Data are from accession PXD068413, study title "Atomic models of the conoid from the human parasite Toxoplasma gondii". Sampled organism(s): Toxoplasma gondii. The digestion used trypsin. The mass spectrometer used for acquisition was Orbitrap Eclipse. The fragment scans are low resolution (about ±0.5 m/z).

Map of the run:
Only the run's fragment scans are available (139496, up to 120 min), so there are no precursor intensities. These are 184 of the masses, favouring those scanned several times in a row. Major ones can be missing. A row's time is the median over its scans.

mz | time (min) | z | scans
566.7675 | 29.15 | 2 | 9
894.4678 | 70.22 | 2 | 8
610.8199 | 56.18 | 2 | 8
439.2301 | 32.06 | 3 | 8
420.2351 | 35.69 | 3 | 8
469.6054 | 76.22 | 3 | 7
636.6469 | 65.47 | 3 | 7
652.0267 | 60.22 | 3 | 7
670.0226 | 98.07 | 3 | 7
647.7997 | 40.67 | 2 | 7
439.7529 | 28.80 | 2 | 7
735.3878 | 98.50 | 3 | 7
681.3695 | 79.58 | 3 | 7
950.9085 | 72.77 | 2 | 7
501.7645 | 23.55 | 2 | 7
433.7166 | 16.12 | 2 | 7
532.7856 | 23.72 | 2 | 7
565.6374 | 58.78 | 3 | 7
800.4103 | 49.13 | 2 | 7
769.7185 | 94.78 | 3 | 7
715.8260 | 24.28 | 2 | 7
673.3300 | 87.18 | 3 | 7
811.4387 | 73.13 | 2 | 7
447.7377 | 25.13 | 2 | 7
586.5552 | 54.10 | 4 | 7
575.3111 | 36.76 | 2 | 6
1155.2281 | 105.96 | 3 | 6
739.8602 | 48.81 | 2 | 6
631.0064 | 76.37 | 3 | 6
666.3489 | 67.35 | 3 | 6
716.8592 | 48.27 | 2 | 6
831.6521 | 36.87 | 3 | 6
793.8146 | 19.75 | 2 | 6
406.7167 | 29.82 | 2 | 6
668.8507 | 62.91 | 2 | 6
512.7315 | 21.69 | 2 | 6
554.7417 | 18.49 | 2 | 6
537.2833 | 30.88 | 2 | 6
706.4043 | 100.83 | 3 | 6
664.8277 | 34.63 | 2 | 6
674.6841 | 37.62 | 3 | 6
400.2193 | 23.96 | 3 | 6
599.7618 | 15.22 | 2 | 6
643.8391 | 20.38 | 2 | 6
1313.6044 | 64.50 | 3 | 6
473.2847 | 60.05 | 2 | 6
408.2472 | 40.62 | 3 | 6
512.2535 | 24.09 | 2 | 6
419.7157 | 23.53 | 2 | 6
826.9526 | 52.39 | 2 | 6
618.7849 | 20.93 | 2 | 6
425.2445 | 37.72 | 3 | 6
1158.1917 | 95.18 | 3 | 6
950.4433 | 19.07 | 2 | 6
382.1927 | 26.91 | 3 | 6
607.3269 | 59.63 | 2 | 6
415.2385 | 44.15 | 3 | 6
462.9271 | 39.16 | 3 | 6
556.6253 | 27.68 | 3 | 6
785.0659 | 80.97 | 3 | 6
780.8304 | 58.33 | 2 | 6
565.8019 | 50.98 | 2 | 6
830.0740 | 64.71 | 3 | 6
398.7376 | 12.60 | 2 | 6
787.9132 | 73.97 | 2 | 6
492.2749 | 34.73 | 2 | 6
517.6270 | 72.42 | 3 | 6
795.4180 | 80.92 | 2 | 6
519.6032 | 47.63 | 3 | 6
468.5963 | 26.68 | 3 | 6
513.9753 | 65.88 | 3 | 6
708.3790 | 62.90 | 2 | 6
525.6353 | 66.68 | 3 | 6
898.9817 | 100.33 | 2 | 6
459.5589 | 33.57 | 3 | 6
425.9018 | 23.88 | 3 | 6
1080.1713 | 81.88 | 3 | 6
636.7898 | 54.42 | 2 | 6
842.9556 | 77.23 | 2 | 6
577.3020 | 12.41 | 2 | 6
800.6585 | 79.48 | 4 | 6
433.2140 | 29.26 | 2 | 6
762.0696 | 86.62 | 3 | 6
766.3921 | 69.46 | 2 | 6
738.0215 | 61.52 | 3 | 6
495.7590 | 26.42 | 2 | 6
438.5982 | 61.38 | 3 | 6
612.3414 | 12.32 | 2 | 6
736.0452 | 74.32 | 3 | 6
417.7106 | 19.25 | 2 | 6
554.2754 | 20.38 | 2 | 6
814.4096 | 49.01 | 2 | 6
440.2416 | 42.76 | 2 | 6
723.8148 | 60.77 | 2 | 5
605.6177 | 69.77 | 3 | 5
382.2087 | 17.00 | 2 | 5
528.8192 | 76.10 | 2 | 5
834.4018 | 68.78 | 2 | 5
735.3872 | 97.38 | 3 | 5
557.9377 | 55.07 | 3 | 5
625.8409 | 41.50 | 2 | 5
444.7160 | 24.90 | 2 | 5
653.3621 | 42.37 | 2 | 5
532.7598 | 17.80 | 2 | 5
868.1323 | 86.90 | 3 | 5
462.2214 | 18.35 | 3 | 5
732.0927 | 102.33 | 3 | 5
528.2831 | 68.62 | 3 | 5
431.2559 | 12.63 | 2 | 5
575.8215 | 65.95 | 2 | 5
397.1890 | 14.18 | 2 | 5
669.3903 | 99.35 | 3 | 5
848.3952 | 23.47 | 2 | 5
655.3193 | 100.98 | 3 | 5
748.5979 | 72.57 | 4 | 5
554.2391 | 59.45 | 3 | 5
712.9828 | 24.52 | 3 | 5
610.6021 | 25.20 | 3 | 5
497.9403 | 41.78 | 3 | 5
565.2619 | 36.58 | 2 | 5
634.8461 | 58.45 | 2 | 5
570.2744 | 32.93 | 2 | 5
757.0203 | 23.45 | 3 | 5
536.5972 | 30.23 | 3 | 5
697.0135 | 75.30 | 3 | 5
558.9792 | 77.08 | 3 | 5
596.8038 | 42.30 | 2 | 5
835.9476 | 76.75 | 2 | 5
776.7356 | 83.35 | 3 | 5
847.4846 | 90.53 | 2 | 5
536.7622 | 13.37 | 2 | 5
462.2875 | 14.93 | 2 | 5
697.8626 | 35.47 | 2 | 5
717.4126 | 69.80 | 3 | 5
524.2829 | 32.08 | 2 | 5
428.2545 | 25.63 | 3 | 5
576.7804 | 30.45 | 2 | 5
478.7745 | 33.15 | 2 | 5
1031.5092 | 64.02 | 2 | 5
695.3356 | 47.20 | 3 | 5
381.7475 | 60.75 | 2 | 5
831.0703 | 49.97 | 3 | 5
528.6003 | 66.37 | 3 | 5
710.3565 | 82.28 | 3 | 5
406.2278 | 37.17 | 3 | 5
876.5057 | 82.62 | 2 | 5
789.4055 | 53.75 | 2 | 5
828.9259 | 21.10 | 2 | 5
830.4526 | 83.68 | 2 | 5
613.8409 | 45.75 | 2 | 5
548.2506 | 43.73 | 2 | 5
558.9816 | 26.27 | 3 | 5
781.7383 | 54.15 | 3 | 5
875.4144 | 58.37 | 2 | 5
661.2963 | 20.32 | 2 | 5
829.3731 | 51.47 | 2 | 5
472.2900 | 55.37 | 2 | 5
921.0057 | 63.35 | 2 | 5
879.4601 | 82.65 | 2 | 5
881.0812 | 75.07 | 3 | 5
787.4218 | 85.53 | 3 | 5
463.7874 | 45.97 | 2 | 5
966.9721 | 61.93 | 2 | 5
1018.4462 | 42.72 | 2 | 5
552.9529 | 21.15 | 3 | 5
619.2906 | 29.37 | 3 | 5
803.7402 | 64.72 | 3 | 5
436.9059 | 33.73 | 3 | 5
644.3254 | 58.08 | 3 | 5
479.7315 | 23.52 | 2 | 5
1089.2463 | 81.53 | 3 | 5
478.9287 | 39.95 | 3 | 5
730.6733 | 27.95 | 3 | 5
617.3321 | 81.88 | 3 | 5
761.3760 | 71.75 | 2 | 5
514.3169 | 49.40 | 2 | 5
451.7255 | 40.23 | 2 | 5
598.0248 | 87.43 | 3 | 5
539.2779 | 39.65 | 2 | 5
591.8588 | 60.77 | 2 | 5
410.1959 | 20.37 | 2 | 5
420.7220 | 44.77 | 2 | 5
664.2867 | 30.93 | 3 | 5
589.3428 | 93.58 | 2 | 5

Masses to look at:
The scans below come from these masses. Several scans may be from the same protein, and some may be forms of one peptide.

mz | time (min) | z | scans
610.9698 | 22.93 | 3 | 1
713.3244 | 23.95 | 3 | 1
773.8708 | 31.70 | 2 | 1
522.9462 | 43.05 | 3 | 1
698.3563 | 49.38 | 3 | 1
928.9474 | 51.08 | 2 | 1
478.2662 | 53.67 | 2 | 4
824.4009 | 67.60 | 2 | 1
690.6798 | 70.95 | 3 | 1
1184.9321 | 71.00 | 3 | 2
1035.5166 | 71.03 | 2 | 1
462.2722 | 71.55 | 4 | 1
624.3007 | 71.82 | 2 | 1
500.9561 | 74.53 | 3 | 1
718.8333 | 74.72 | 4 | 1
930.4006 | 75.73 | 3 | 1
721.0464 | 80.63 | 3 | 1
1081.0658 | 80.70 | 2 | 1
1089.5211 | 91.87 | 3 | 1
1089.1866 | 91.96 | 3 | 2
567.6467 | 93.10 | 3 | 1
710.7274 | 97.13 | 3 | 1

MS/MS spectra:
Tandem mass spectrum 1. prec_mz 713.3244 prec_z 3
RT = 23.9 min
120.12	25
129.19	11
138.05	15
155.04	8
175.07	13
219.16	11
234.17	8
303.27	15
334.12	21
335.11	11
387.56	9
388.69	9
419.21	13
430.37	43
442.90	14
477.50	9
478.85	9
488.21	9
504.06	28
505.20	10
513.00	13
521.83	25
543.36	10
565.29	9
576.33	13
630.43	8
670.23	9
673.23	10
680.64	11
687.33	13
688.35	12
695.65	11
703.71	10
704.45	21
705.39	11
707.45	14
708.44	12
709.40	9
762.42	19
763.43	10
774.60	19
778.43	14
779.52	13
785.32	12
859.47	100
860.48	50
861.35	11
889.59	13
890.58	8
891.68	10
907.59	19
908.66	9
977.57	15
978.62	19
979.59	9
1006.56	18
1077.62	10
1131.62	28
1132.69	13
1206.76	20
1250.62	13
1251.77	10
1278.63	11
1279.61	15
Possible sequences:
#1 RSEAGEGSQASAFPGEASDAGR via the M+1 peak [99%]
Assignments:
y9+	859.47
y9++	430.37
y10++	504.06
b12+	1131.62
b11-H2O++	521.83
immonium F	120.12
y8+	762.42
y10+	1006.56
y3+	303.27
b12+ M+1	1132.69
y6+	576.33
y1+	175.07
b7+ or y7-H2O+	687.33
a1+	129.19
b13+	1278.63
y7+	705.39
y8+ M+1	763.43
y11+	1077.62
b6+	630.43

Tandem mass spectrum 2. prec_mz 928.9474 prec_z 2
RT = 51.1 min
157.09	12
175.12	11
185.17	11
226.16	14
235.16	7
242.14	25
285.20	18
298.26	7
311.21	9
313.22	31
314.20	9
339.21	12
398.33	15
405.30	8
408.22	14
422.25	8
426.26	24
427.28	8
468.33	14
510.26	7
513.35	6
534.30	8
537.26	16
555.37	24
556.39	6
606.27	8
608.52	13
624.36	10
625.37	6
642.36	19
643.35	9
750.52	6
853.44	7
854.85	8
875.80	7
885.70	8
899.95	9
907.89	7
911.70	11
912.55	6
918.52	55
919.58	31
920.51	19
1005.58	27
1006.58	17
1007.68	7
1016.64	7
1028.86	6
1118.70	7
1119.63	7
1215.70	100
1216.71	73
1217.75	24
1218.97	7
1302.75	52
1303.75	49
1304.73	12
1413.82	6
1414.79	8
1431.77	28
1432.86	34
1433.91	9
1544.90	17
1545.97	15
Possible sequences:
#1 SPGALESPLSPASEETER [99%]
Assignments:
y11+	1215.70
y11+ M+1	1216.71
y8+	918.52
y12+	1302.75
y12+ M+1	1303.75
b4+	313.22
y8+ M+1	919.58
y13+	1431.77
y9+	1005.58
b3+	242.14
b5+	426.26
b6+	555.37
b7+	642.36
a4+	285.20
y9+ M+1	1006.58
y14+	1544.90
b6-H2O+	537.26
y14+ M+1	1545.97
a5+	398.33
b5-H2O+	408.22
y11++	608.52
a2+ or y1-H2O+	157.09
y1+	175.12
b2+	185.17
b7-H2O+	624.36
b7+ M+1	643.35
y13-NH3+	1414.79
y3+	405.30
b5+ M+1	427.28
y17++	885.70
y4+	534.30
y10+	1118.70
b6+ M+1	556.39
y13-H2O+	1413.82
y6+	750.52

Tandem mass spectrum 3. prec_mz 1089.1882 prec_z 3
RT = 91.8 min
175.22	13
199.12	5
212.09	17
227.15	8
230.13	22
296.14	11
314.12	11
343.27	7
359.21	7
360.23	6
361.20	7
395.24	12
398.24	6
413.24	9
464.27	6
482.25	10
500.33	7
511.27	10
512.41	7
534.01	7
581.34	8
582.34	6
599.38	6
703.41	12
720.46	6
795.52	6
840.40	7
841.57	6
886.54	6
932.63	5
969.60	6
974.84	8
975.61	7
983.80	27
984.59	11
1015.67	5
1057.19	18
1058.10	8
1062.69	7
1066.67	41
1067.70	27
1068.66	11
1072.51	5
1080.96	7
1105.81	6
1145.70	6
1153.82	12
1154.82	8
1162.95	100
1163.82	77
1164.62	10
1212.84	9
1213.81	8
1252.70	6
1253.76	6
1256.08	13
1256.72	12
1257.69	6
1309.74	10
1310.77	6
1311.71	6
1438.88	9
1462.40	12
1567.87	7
Possible sequences:
#1 DNLPESVSVPNFPTSLEEGWPEHSAAIADR via the M+1 peak [55%]
#2 DNLPESVSVPN[Deamidated]FPTSLEEGWPEHSAAIADR [45%]
The extra dalton could be deamidation or an isotope peak.
Assignments (top candidate):
y21++	1162.95
y10+	1066.67
y10+ M+1	1067.70
y18++	983.80
b2+	230.13
y19++	1057.19
b2-H2O+	212.09
y1+	175.22
y23++	1256.08
y21-H2O++	1153.82
y7+	703.41
y12+	1309.74
y13+	1438.88
y27+++ or y18-H2O++	974.84
y3+	361.20
y10++	534.01
y14+	1567.87
y9+	969.60
y11+	1252.70
y12+ M+1	1310.77
y11+ M+1	1253.76
y6-NH3+	599.38

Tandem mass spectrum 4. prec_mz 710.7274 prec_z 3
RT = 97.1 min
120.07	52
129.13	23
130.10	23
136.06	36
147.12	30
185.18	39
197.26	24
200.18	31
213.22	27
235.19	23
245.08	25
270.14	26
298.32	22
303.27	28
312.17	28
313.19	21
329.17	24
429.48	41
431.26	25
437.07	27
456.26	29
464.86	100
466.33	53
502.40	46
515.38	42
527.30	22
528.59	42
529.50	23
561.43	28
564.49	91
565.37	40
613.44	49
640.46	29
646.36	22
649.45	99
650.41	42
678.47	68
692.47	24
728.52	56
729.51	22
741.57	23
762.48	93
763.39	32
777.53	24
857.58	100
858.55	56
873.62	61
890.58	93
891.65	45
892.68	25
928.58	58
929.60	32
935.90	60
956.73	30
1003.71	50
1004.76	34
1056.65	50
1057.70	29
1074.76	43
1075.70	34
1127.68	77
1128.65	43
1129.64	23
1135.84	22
Possible sequences:
#1 RLPVFDEAQALQIFAQGVK [99%]
Assignments:
b8++	464.86
b7+	857.58
y6+	649.45
y7+	762.48
y8+	890.58
b10++	564.49
b10+	1127.68
b8+	928.58
b7+ M+1	858.55
b6+	728.52
b4+	466.33
immonium F	120.07
y9+	1003.71
b9+	1056.65
b5+	613.44
y5+	502.40
y8+ M+1	891.65
y10+	1074.76
b10+ M+1	1128.65
y6+ M+1	650.41
b7++	429.48
y10+ M+1	1075.70
y9+ M+1	1004.76
y7+ M+1	763.39
b8+ M+1	929.60
y1+	147.12
b9+ M+1	1057.70
y3+	303.27
b2+	270.14
y4+	431.26
b13++	741.57
a1+ or y1-H2O+	129.13
b6+ M+1	729.51

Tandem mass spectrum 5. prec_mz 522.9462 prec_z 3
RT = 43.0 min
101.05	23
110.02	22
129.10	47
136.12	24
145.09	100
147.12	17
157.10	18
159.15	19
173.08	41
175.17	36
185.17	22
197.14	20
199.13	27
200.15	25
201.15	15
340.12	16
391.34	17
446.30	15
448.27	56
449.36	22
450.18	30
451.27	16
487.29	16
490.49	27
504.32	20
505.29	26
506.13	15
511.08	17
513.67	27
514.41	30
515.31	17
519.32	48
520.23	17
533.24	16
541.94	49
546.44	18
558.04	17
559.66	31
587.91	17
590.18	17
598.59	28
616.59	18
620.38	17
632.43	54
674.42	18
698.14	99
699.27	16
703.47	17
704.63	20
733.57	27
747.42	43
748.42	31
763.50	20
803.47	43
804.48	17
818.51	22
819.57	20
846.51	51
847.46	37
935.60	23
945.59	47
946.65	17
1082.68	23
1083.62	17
Possible sequences:
#1 TAAQLHVVDLAGSER [99%]
Assignments:
a2+	145.09
y13++	698.14
y4+	448.27
y6+	632.43
y8+	846.51
y10++	541.94
y5+	519.32
y9+	945.59
y7+	747.42
b2+	173.08
y1+	175.17
y11++	598.59
y14++	733.57
y10+	1082.68
b9+	935.60
immonium H	110.02
y4+ M+1	449.36
y9+ M+1	946.65
y3+	391.34
y5+ M+1	520.23
y10+ M+1	1083.62
b7-H2O+	703.47

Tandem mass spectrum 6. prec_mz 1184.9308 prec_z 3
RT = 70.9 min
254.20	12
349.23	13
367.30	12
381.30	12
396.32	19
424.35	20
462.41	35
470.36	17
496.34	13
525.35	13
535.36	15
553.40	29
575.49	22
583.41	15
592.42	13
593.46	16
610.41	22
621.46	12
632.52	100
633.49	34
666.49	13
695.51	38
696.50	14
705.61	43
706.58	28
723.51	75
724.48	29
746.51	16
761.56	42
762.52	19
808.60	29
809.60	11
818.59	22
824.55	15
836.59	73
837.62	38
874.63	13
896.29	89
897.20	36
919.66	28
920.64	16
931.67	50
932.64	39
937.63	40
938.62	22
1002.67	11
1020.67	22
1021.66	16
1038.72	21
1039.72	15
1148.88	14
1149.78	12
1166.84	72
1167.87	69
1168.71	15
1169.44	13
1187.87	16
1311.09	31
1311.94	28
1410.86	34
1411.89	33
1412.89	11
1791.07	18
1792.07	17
Possible sequences:
#1 LGAPSSFSGQPSTPFAASAPPSVPQPVKDSGTAASPR via the M+1 peak [60%]
Assignments:
y18++	896.29
y19++	931.67
y14+	1410.86
y14+ M+1	1411.89
y27++	1311.09
y18+	1791.07
y18+ M+1	1792.07
y8+	746.51
y12++	593.46
y2-H2O+	254.20
y19+++	621.46

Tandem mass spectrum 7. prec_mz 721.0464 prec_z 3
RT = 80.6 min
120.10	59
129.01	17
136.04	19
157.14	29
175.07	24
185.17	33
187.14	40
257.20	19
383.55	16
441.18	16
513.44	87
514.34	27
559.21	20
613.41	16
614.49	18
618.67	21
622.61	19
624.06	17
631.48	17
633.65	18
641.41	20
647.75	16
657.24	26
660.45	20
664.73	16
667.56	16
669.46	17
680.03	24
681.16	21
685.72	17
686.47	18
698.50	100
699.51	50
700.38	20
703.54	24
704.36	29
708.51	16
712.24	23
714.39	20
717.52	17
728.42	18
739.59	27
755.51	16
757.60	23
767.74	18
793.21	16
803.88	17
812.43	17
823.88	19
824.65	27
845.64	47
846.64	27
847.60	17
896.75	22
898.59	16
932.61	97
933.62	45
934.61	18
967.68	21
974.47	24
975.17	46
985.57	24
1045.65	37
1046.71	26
Possible sequences:
#1 ALSNASSPTSSLLSFGQPGALR [90%]
Assignments:
y7+	698.50
y9+	932.61
y5+	513.44
immonium F	120.10
y7+ M+1	699.51
y8+	845.64
y9+ M+1	933.62
y10+	1045.65
b2+	185.17
a2+ or y1-H2O+	157.14
y8+ M+1	846.64
y5+ M+1	514.34
y10+ M+1	1046.71
y1+	175.07
y6+	641.41
b12++	559.21
b8+	728.42
b7+	631.48
y14++	717.52
b9-NH3+	812.43
b7-H2O+	613.41

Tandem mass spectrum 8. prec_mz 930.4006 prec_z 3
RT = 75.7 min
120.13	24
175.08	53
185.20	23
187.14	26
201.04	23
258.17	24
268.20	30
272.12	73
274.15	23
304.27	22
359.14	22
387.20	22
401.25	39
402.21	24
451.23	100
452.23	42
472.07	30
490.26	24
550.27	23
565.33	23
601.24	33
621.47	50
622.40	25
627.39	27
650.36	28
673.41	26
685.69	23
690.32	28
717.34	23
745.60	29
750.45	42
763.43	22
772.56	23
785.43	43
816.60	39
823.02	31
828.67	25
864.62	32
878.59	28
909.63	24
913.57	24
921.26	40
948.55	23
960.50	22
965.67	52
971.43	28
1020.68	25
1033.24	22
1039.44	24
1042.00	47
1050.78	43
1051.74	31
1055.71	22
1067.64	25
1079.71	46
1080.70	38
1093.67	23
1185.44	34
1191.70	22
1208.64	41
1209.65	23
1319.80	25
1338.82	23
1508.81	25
Possible sequences:
#1 ESSDAEAPC[Carbamidomethyl]TFSGLEENSQEAVFER [99%]
Assignments:
y3+	451.23
y1+	175.08
y8+	965.67
y5+	621.47
y9+	1079.71
y18++	1050.78
y6+	750.45
y3+ M+1	452.23
y10+	1208.64
b4-H2O+	401.25
y9+ M+1	1080.70
b6-H2O+	601.24
y13-H2O++	745.60
y7+	878.59
b7+	690.32
b19++	1020.68
y5+ M+1	622.40
y11-H2O+	1319.80
b5+	490.26
immonium F	120.13
y10+ M+1	1209.65
y4+	550.27
y8-NH3+	948.55
y2+ or b3+	304.27
y10-NH3+	1191.70

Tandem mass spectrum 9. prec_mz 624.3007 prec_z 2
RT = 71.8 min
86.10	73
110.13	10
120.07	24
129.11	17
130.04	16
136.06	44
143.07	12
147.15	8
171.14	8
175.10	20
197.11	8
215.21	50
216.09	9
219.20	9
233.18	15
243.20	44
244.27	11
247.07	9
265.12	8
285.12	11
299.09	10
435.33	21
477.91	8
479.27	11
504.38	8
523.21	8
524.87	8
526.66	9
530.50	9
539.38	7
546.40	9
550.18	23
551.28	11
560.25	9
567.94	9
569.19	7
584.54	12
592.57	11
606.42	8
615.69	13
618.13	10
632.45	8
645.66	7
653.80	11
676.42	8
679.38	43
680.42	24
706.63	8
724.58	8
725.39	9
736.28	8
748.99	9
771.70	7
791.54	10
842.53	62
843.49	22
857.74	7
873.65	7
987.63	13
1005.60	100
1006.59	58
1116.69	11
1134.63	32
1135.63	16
Possible sequences:
#1 IEYYEDFLR [99%]
Assignments:
y7+	1005.60
y6+	842.53
y7+ M+1	1006.59
a2+	215.21
b2+	243.20
immonium Y	136.06
y5+	679.38
y8+	1134.63
immonium F	120.07
y4+	550.18
y6+ M+1	843.49
y3+	435.33
y1+	175.10
y8+ M+1	1135.63
parent-H2O++	615.69
y8++	567.94
b4+	569.19

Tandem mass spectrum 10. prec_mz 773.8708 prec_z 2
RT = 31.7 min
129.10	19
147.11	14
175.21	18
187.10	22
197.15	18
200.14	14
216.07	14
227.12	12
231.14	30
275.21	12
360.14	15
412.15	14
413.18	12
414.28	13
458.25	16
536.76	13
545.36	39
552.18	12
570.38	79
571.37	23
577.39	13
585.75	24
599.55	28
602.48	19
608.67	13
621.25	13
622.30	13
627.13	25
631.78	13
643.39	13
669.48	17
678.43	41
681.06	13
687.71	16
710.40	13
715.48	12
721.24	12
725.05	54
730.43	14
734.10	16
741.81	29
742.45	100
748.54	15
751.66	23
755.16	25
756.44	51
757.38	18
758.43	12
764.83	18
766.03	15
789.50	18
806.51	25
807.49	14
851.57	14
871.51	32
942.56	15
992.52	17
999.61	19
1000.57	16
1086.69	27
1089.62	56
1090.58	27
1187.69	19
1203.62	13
Possible sequences:
#1 TEETSGADSVPGGALR [99%]
Assignments:
y6+	570.38
y8+	756.44
y9+	871.51
b2+	231.14
y12+	1086.69
y6+ M+1	571.37
y13+	1187.69
y11+	999.61
y1+	175.21
y8+ M+1	757.38
parent-H2O++	764.83
y7+	669.48
y10+	942.56
b3+	360.14
a6+	577.39

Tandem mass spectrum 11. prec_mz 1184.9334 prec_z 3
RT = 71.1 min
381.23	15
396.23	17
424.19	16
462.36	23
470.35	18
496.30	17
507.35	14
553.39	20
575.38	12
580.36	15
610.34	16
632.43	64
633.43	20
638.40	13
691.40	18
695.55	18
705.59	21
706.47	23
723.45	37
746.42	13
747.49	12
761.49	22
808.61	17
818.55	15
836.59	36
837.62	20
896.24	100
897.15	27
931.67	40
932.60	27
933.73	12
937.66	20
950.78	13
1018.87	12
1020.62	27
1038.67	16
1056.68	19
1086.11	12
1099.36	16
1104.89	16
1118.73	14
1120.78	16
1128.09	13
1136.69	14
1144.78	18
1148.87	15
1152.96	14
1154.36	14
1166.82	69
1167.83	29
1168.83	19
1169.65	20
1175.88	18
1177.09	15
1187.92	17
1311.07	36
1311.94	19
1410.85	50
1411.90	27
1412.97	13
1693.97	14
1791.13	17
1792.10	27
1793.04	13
Possible sequences:
#1 LGAPSSFSGQPSTPFAASAPPSVPQPVKDSGTAASPR via the M+1 peak [60%]
Assignments:
y18++	896.24
a7+	632.43
y14+	1410.85
y19++	931.67
y27++	1311.07
y14+ M+1	1411.90
y18+	1791.13
y17+	1693.97
y35+++	1128.09
y8+	746.42

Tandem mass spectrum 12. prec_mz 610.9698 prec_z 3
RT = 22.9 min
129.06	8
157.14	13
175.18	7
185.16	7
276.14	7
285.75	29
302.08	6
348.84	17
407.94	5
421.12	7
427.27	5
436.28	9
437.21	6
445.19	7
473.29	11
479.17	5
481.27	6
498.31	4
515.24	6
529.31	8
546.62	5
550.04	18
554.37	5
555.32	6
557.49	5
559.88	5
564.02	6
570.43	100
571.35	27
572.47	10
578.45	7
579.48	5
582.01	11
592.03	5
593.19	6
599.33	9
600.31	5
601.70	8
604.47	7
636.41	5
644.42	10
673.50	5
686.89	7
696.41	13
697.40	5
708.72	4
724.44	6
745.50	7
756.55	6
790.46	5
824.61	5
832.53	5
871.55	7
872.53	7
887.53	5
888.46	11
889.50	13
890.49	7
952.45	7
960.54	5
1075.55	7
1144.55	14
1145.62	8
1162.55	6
Compared with scan 10, this peptide measures about 284.16 Da heavier. Recurring here: scan 10's y1+, y6+, y8+ and y9+. Shifted by that mass: scan 10's b3+ to 644.42 (b5+ here).
Possible sequences:
#1 QRTEETSGADSVPGGALR [99%]
Assignments:
y6+	570.43
y6++	285.75
y6+ M+1	571.35
b11-H2O+	1144.55
b8+	889.50
y1-H2O+	157.14
y5+	473.29
b11++	582.01
b5+	644.42
y9++	436.28
b11-H2O+ M+1	1145.62
b6+	745.50
y9+	871.55
y1+	175.18
b10+	1075.55
b8+ M+1	890.49
y8+	756.55
b11+	1162.55
b9+	960.54
b7+	832.53
b4-NH3+	498.31

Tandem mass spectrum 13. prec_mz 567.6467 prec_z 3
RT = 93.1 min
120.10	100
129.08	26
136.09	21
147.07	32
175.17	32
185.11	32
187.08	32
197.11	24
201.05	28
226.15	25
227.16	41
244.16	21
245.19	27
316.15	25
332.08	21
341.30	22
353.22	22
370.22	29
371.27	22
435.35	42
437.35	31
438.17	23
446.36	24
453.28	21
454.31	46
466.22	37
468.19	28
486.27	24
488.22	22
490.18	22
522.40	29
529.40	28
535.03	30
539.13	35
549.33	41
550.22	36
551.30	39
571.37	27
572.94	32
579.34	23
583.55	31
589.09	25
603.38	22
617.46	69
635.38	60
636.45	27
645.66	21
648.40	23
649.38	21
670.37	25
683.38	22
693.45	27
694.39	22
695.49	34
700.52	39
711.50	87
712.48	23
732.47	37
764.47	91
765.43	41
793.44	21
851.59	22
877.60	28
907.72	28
Possible sequences:
#1 QQLLVELLEGM[Oxidation]VNAK [99%]
Assignments:
y7+	764.47
b6+	711.50
y6-H2O+	617.46
y6+	635.38
y7+ M+1	765.43
y1+	147.07
b3+	370.22
y8+	877.60
y6+ M+1	636.45
b6-H2O+	693.45
y1-H2O+ or b2++	129.08
b6+ M+1	712.48
b3-NH3+	353.22
y3+	332.08

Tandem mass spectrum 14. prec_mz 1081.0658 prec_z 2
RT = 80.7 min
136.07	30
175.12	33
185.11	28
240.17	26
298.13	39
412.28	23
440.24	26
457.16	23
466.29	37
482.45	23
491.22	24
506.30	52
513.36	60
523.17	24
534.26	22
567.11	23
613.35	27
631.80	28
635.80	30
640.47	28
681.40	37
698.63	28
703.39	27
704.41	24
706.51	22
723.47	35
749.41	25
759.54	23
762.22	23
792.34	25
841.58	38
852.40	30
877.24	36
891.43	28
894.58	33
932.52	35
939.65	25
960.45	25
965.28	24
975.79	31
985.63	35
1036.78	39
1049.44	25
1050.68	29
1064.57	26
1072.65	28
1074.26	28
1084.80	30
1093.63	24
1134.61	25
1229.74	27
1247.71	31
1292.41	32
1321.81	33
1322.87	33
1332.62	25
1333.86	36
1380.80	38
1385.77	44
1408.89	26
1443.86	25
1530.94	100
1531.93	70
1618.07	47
Same neutral mass as scan 7, in a different charge state and at about the same time. The peaks in common include scan 7's b2+, y1+, y5+, y7+ and y9+.
Possible sequences:
#1 ALSNASSPTSSLLSFGQPGALR [90%]
Assignments:
y15+	1530.94
y15+ M+1	1531.93
y5+	513.36
y16+	1618.07
y7-NH3+	681.40
y9+	932.52
y1+	175.12
b2+	185.11
y7+	698.63
b7-H2O+	613.35
b13+	1229.74
b5-NH3+	440.24
y13+	1332.62
b5+	457.16

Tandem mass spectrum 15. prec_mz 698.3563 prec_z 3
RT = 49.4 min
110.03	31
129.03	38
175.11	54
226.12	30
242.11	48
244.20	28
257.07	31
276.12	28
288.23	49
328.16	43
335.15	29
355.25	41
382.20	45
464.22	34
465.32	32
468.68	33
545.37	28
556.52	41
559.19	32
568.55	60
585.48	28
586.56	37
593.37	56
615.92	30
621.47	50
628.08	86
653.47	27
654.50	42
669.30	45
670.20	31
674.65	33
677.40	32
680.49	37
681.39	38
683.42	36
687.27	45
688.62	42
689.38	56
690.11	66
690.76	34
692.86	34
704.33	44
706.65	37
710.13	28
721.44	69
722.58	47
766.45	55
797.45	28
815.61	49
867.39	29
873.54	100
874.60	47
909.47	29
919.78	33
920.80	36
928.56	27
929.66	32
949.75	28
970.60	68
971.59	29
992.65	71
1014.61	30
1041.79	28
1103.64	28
Possible sequences:
#1 TRGQTLSEVEGTLQETSTR [75%]
Assignments:
b8+	873.54
y9+	992.65
y6+	721.44
y5+	593.37
y1+	175.11
b15++	815.61
b8+ M+1	874.60
b13++	687.27
y4+	464.22
b17++ or y17-H2O++	909.47
y2+	276.12
y10-H2O+	1103.64
y13-H2O++	710.13

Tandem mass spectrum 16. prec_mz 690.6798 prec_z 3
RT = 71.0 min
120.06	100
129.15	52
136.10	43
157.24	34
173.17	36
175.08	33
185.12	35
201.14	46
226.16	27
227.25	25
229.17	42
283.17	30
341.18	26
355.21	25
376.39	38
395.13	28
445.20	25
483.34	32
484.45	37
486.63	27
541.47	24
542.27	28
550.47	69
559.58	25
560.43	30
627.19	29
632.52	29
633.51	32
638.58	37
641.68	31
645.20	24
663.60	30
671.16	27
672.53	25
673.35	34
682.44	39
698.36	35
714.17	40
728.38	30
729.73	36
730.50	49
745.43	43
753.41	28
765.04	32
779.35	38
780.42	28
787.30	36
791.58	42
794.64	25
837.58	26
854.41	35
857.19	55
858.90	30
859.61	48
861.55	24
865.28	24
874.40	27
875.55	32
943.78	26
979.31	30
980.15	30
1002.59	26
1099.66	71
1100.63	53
Possible sequences:
#1 EVFLPASLNPQENADAQAR [99%]
Assignments:
immonium F	120.06
y10+	1099.66
y10++	550.47
y10+ M+1	1100.63
a2+	201.14
y7+	745.43
y15++	791.58
b2+	229.17
b3+	376.39
y1-H2O+	157.24
y1+	175.08
y5+	560.43
b12++	663.60
b9++	486.63
y8+	874.40
y9+	1002.59
y4+	445.20
y10-H2O++	541.47

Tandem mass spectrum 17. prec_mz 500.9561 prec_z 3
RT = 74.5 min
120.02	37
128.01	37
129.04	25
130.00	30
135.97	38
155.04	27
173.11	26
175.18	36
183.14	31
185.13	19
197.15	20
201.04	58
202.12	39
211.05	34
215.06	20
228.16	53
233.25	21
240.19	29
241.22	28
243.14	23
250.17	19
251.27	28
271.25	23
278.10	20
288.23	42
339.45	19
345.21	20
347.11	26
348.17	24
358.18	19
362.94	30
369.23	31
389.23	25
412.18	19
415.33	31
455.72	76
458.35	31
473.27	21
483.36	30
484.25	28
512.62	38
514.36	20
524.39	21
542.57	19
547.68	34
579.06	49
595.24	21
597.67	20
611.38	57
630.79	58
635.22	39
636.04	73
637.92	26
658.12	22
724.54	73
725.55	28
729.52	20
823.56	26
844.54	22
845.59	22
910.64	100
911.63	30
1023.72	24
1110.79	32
Possible sequences:
#1 INYSLSVLSHVIR [99%]
Assignments:
y8+	910.64
y8++	455.72
y6+	724.54
y5+	611.38
b2+	228.16
y2+	288.23
y9++	512.62
immonium Y	135.97
y1+	175.18
y10+	1110.79
y3-H2O+	369.23
y6++	362.94
y8+ M+1	911.63
y6+ M+1	725.55
y7+	823.56
b7++	389.23
y9+	1023.72
y2-NH3+	271.25
y4+	524.39
y7++	412.18

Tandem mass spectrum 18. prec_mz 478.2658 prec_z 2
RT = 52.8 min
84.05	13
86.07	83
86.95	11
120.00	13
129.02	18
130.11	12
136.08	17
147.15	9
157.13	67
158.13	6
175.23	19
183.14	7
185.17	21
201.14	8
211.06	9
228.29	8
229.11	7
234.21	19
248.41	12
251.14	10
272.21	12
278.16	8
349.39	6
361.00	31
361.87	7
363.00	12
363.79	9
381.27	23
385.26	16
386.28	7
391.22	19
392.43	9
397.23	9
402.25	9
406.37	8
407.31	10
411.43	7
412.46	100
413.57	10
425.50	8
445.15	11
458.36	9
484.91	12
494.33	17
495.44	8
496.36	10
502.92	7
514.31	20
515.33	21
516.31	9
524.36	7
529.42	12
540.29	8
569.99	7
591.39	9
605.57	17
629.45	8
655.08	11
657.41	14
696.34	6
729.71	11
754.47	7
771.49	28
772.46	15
Possible sequences:
#1 ALNYLFSK [95%]
Assignments:
immonium L/I	86.07
a2+	157.13
y6+	771.49
y3+	381.27
b2+	185.17
y2+	234.21
immonium Y	136.08
y4+	494.33
y6+ M+1	772.46
y5+	657.41
immonium F	120.00
y1+	147.15
y6-NH3+	754.47

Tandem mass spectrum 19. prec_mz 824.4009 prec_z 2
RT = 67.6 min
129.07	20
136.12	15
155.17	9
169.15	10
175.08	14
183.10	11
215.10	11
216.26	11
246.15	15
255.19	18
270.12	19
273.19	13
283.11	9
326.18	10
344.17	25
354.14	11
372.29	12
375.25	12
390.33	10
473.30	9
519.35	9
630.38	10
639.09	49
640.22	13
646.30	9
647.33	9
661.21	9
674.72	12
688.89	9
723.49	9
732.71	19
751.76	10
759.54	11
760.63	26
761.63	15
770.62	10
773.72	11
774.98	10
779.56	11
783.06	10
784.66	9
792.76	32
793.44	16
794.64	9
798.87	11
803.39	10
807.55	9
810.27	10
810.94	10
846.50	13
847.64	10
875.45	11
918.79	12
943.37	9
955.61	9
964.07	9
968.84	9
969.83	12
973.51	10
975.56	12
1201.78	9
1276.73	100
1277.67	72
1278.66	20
Possible sequences:
#1 GASGVPGFESLGVDEAR [99%]
Assignments:
y12+	1276.73
y12+ M+1	1277.67
y12++	639.09
y15++	760.63
a5+	344.17
b2+	129.07
b4-H2O+	255.19
y2+	246.15
y1+	175.08
b4+	273.19
y8+	846.50
b5+	372.29
y3+	375.25
y9+	975.56
y7+	759.54
y4-NH3+	473.30
y6+	646.30

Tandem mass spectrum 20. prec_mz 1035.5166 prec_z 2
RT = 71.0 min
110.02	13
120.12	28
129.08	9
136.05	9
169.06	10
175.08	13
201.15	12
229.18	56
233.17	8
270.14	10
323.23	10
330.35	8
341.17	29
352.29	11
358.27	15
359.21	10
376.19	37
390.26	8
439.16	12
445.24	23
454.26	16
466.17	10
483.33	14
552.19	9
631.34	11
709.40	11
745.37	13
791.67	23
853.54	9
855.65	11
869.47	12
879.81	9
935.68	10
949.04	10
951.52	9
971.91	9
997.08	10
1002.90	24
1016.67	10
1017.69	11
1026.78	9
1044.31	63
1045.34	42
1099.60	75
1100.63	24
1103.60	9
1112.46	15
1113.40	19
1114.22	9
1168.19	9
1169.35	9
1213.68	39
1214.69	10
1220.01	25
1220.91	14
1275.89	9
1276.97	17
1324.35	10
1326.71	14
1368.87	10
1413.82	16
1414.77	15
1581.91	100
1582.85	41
Same neutral mass as scan 16, in a different charge state and at about the same time. Recurring here: scan 16's b2+, b3+, y1+, y4+, y7+, y10+ and y15++.
Possible sequences:
#1 EVFLPASLNPQENADAQAR [99%]
Assignments:
y15+	1581.91
y10+	1099.60
b2+	229.18
y15+ M+1	1582.85
y11+	1213.68
b3+	376.19
immonium F	120.12
y10+ M+1	1100.63
y15++	791.67
y4+	445.24
y13+	1413.82
b3-H2O+	358.27
y13+ M+1	1414.77
y12+	1326.71
y1+	175.08
y7+	745.37
a2+	201.15
y6+	631.34
y11+ M+1	1214.69
parent-H2O++	1026.78

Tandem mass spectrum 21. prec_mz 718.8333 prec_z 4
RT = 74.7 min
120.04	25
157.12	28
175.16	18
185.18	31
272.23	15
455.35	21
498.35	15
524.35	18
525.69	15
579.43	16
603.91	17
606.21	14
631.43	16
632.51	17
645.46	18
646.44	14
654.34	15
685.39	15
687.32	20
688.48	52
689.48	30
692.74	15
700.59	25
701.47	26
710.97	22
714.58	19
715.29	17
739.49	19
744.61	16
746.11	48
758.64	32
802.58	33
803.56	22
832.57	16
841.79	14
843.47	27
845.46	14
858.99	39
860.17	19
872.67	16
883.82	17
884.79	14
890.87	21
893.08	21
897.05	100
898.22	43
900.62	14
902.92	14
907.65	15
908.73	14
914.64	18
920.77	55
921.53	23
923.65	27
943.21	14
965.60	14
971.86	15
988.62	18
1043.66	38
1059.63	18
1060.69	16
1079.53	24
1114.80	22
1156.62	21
Possible sequences:
#1 LAALRDEEEELLDSRDDDAAFYC[Carbamidomethyl]R [99%]
Assignments:
y22+++	897.05
y23+++	920.77
y11++	688.48
y12++	746.11
y14++	858.99
b18++	1043.66
y13++	802.58
b2+	185.18
a2+ or y1-H2O+	157.12
y15++	923.65
immonium F	120.04
b20++	1114.80
b10+	1156.62
parent-H2O++++	714.58
y4+	645.46
y1+	175.16
y3+	498.35

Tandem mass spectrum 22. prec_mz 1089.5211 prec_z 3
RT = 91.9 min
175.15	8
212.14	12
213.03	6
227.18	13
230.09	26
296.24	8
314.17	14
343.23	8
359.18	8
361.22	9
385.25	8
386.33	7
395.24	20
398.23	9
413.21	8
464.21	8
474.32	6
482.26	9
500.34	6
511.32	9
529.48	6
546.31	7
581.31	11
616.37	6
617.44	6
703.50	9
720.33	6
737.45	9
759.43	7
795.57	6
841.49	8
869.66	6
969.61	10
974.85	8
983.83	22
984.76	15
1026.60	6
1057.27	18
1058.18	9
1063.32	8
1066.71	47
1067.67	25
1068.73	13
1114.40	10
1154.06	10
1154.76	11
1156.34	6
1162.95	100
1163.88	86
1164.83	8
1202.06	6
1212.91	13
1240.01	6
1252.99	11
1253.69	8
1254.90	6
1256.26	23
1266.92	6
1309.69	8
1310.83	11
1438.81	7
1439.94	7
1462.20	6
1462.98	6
Possible sequences:
#1 DNLPESVSVPN[Deamidated]FPTSLEEGWPEHSAAIADR via the M+1 peak [80%]
#2 DNLPESVSVPNFPTSLEEGWPEHSAAIADR via the M+2 peak [10%]
The extra dalton could be deamidation or an isotope peak.
Assignments (top candidate):
y21++	1162.95
y10+	1066.71
b2+	230.09
y10+ M+1	1067.67
y23++	1256.26
y18++	983.83
y19++	1057.27
y22++	1212.91
b2-H2O+	212.14
y20++	1114.40
y9+	969.61
y3+	361.22
b7-H2O+	737.45
y7+	703.50
y12+	1309.69
y1+	175.15
y13+	1438.81
y13+ M+1	1439.94
y27++	1462.20
y4+	474.32
y6+	616.37

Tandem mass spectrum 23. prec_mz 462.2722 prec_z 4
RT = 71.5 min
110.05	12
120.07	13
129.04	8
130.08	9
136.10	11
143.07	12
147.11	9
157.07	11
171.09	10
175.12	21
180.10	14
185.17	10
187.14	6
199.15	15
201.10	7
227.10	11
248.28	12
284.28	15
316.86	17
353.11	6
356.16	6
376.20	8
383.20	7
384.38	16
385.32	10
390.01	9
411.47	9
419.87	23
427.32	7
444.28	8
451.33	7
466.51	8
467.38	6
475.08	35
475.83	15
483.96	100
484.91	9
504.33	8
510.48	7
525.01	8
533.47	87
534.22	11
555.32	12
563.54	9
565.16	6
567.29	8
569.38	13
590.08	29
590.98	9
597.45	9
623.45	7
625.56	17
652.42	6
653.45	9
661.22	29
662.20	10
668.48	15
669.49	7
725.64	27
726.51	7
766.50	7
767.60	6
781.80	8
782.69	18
Possible sequences:
#1 VALLEAALVQAAEVHRR [99%]
Assignments:
y8++	483.96
y9++	533.47
y8-H2O++	475.08
y10++	590.08
y12++	661.22
y13++	725.64
y7++	419.87
y1+	175.12
y11++	625.56
y6++	384.38
b3+	284.28
b7+	668.48
immonium H	110.05
b2+	171.09
b6+	597.45
y3-NH3+	451.33
b7+ M+1	669.49
y9+++	356.16

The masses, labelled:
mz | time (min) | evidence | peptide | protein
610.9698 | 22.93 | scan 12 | QRTEETSGADSVPGGALR | Kinesin motor domain-containing protein (S8FCV8)
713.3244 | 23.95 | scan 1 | RSEAGEGSQASAFPGEASDAGR via the M+1 peak | RNA pseudouridine synthase superfamily protein (S8EVM2)
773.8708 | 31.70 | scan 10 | TEETSGADSVPGGALR | Kinesin motor domain-containing protein (S8FCV8)
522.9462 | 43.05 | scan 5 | TAAQLHVVDLAGSER | Kinesin motor domain-containing protein (S8FCV8)
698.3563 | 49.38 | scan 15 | TRGQTLSEVEGTLQETSTR (uncertain) | RNA pseudouridine synthase superfamily protein (S8EVM2), if the peptide is right
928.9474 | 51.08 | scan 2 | SPGALESPLSPASEETER | Kinesin motor domain-containing protein (S8FCV8)
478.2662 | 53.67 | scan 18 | ALNYLFSK | Kinesin motor domain-containing protein (S8FCV8)
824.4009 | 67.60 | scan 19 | GASGVPGFESLGVDEAR | RNA pseudouridine synthase superfamily protein (S8EVM2)
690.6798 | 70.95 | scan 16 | EVFLPASLNPQENADAQAR | RNA pseudouridine synthase superfamily protein (S8EVM2)
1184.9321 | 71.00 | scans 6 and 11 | LGAPSSFSGQPSTPFAASAPPSVPQPVKDSGTAASPR via the M+1 peak (uncertain) | Kinesin motor domain-containing protein (S8FCV8), if the peptide is right
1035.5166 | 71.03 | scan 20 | EVFLPASLNPQENADAQAR | RNA pseudouridine synthase superfamily protein (S8EVM2)
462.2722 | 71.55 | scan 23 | VALLEAALVQAAEVHRR | Kinesin motor domain-containing protein (S8FCV8)
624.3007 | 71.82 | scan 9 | IEYYEDFLR | Kinesin motor domain-containing protein (S8FCV8)
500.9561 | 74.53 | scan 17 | INYSLSVLSHVIR | Kinesin motor domain-containing protein (S8FCV8)
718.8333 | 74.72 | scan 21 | LAALRDEEEELLDSRDDDAAFYC[Carbamidomethyl]R | Kinesin motor domain-containing protein (S8FCV8)
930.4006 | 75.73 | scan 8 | ESSDAEAPC[Carbamidomethyl]TFSGLEENSQEAVFER | Kinesin motor domain-containing protein (S8FCV8)
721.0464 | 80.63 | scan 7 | ALSNASSPTSSLLSFGQPGALR | RNA pseudouridine synthase superfamily protein (S8EVM2)
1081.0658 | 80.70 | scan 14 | ALSNASSPTSSLLSFGQPGALR | RNA pseudouridine synthase superfamily protein (S8EVM2)
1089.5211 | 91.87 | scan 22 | DNLPESVSVPN[Deamidated]FPTSLEEGWPEHSAAIADR via the M+1 peak (uncertain) | Kinesin motor domain-containing protein (S8FCV8)
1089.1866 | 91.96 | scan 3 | DNLPESVSVPNFPTSLEEGWPEHSAAIADR via the M+1 peak (uncertain) | Kinesin motor domain-containing protein (S8FCV8)
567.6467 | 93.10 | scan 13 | QQLLVELLEGM[Oxidation]VNAK | Kinesin motor domain-containing protein (S8FCV8)
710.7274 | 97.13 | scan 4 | RLPVFDEAQALQIFAQGVK | Kinesin motor domain-containing protein (S8FCV8)

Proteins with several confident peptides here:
- Scans 1, 7, 14, 16, 19 and 20: 4 peptides of RNA pseudouridine synthase superfamily protein (TGME49_306660, S8EVM2). These scans cover residues 5279-5300, 5441-5459, 5972-5988 and 6092-6113 of its 6535 residues. Scan 15 may belong here too.
- Scans 2, 3, 4, 5, 8, 9, 10, 12, 13, 17, 18, 21, 22 and 23: 13 peptides of Kinesin motor domain-containing protein (TGME49_319710, S8FCV8). These scans cover residues 93-117, 168-175, 269-286, 303-321, 371-385, 402-414, 590-606, 622-630, 646-663, 712-750 and 848-877 of its 1316 residues. Scans 6 and 11 may belong here too.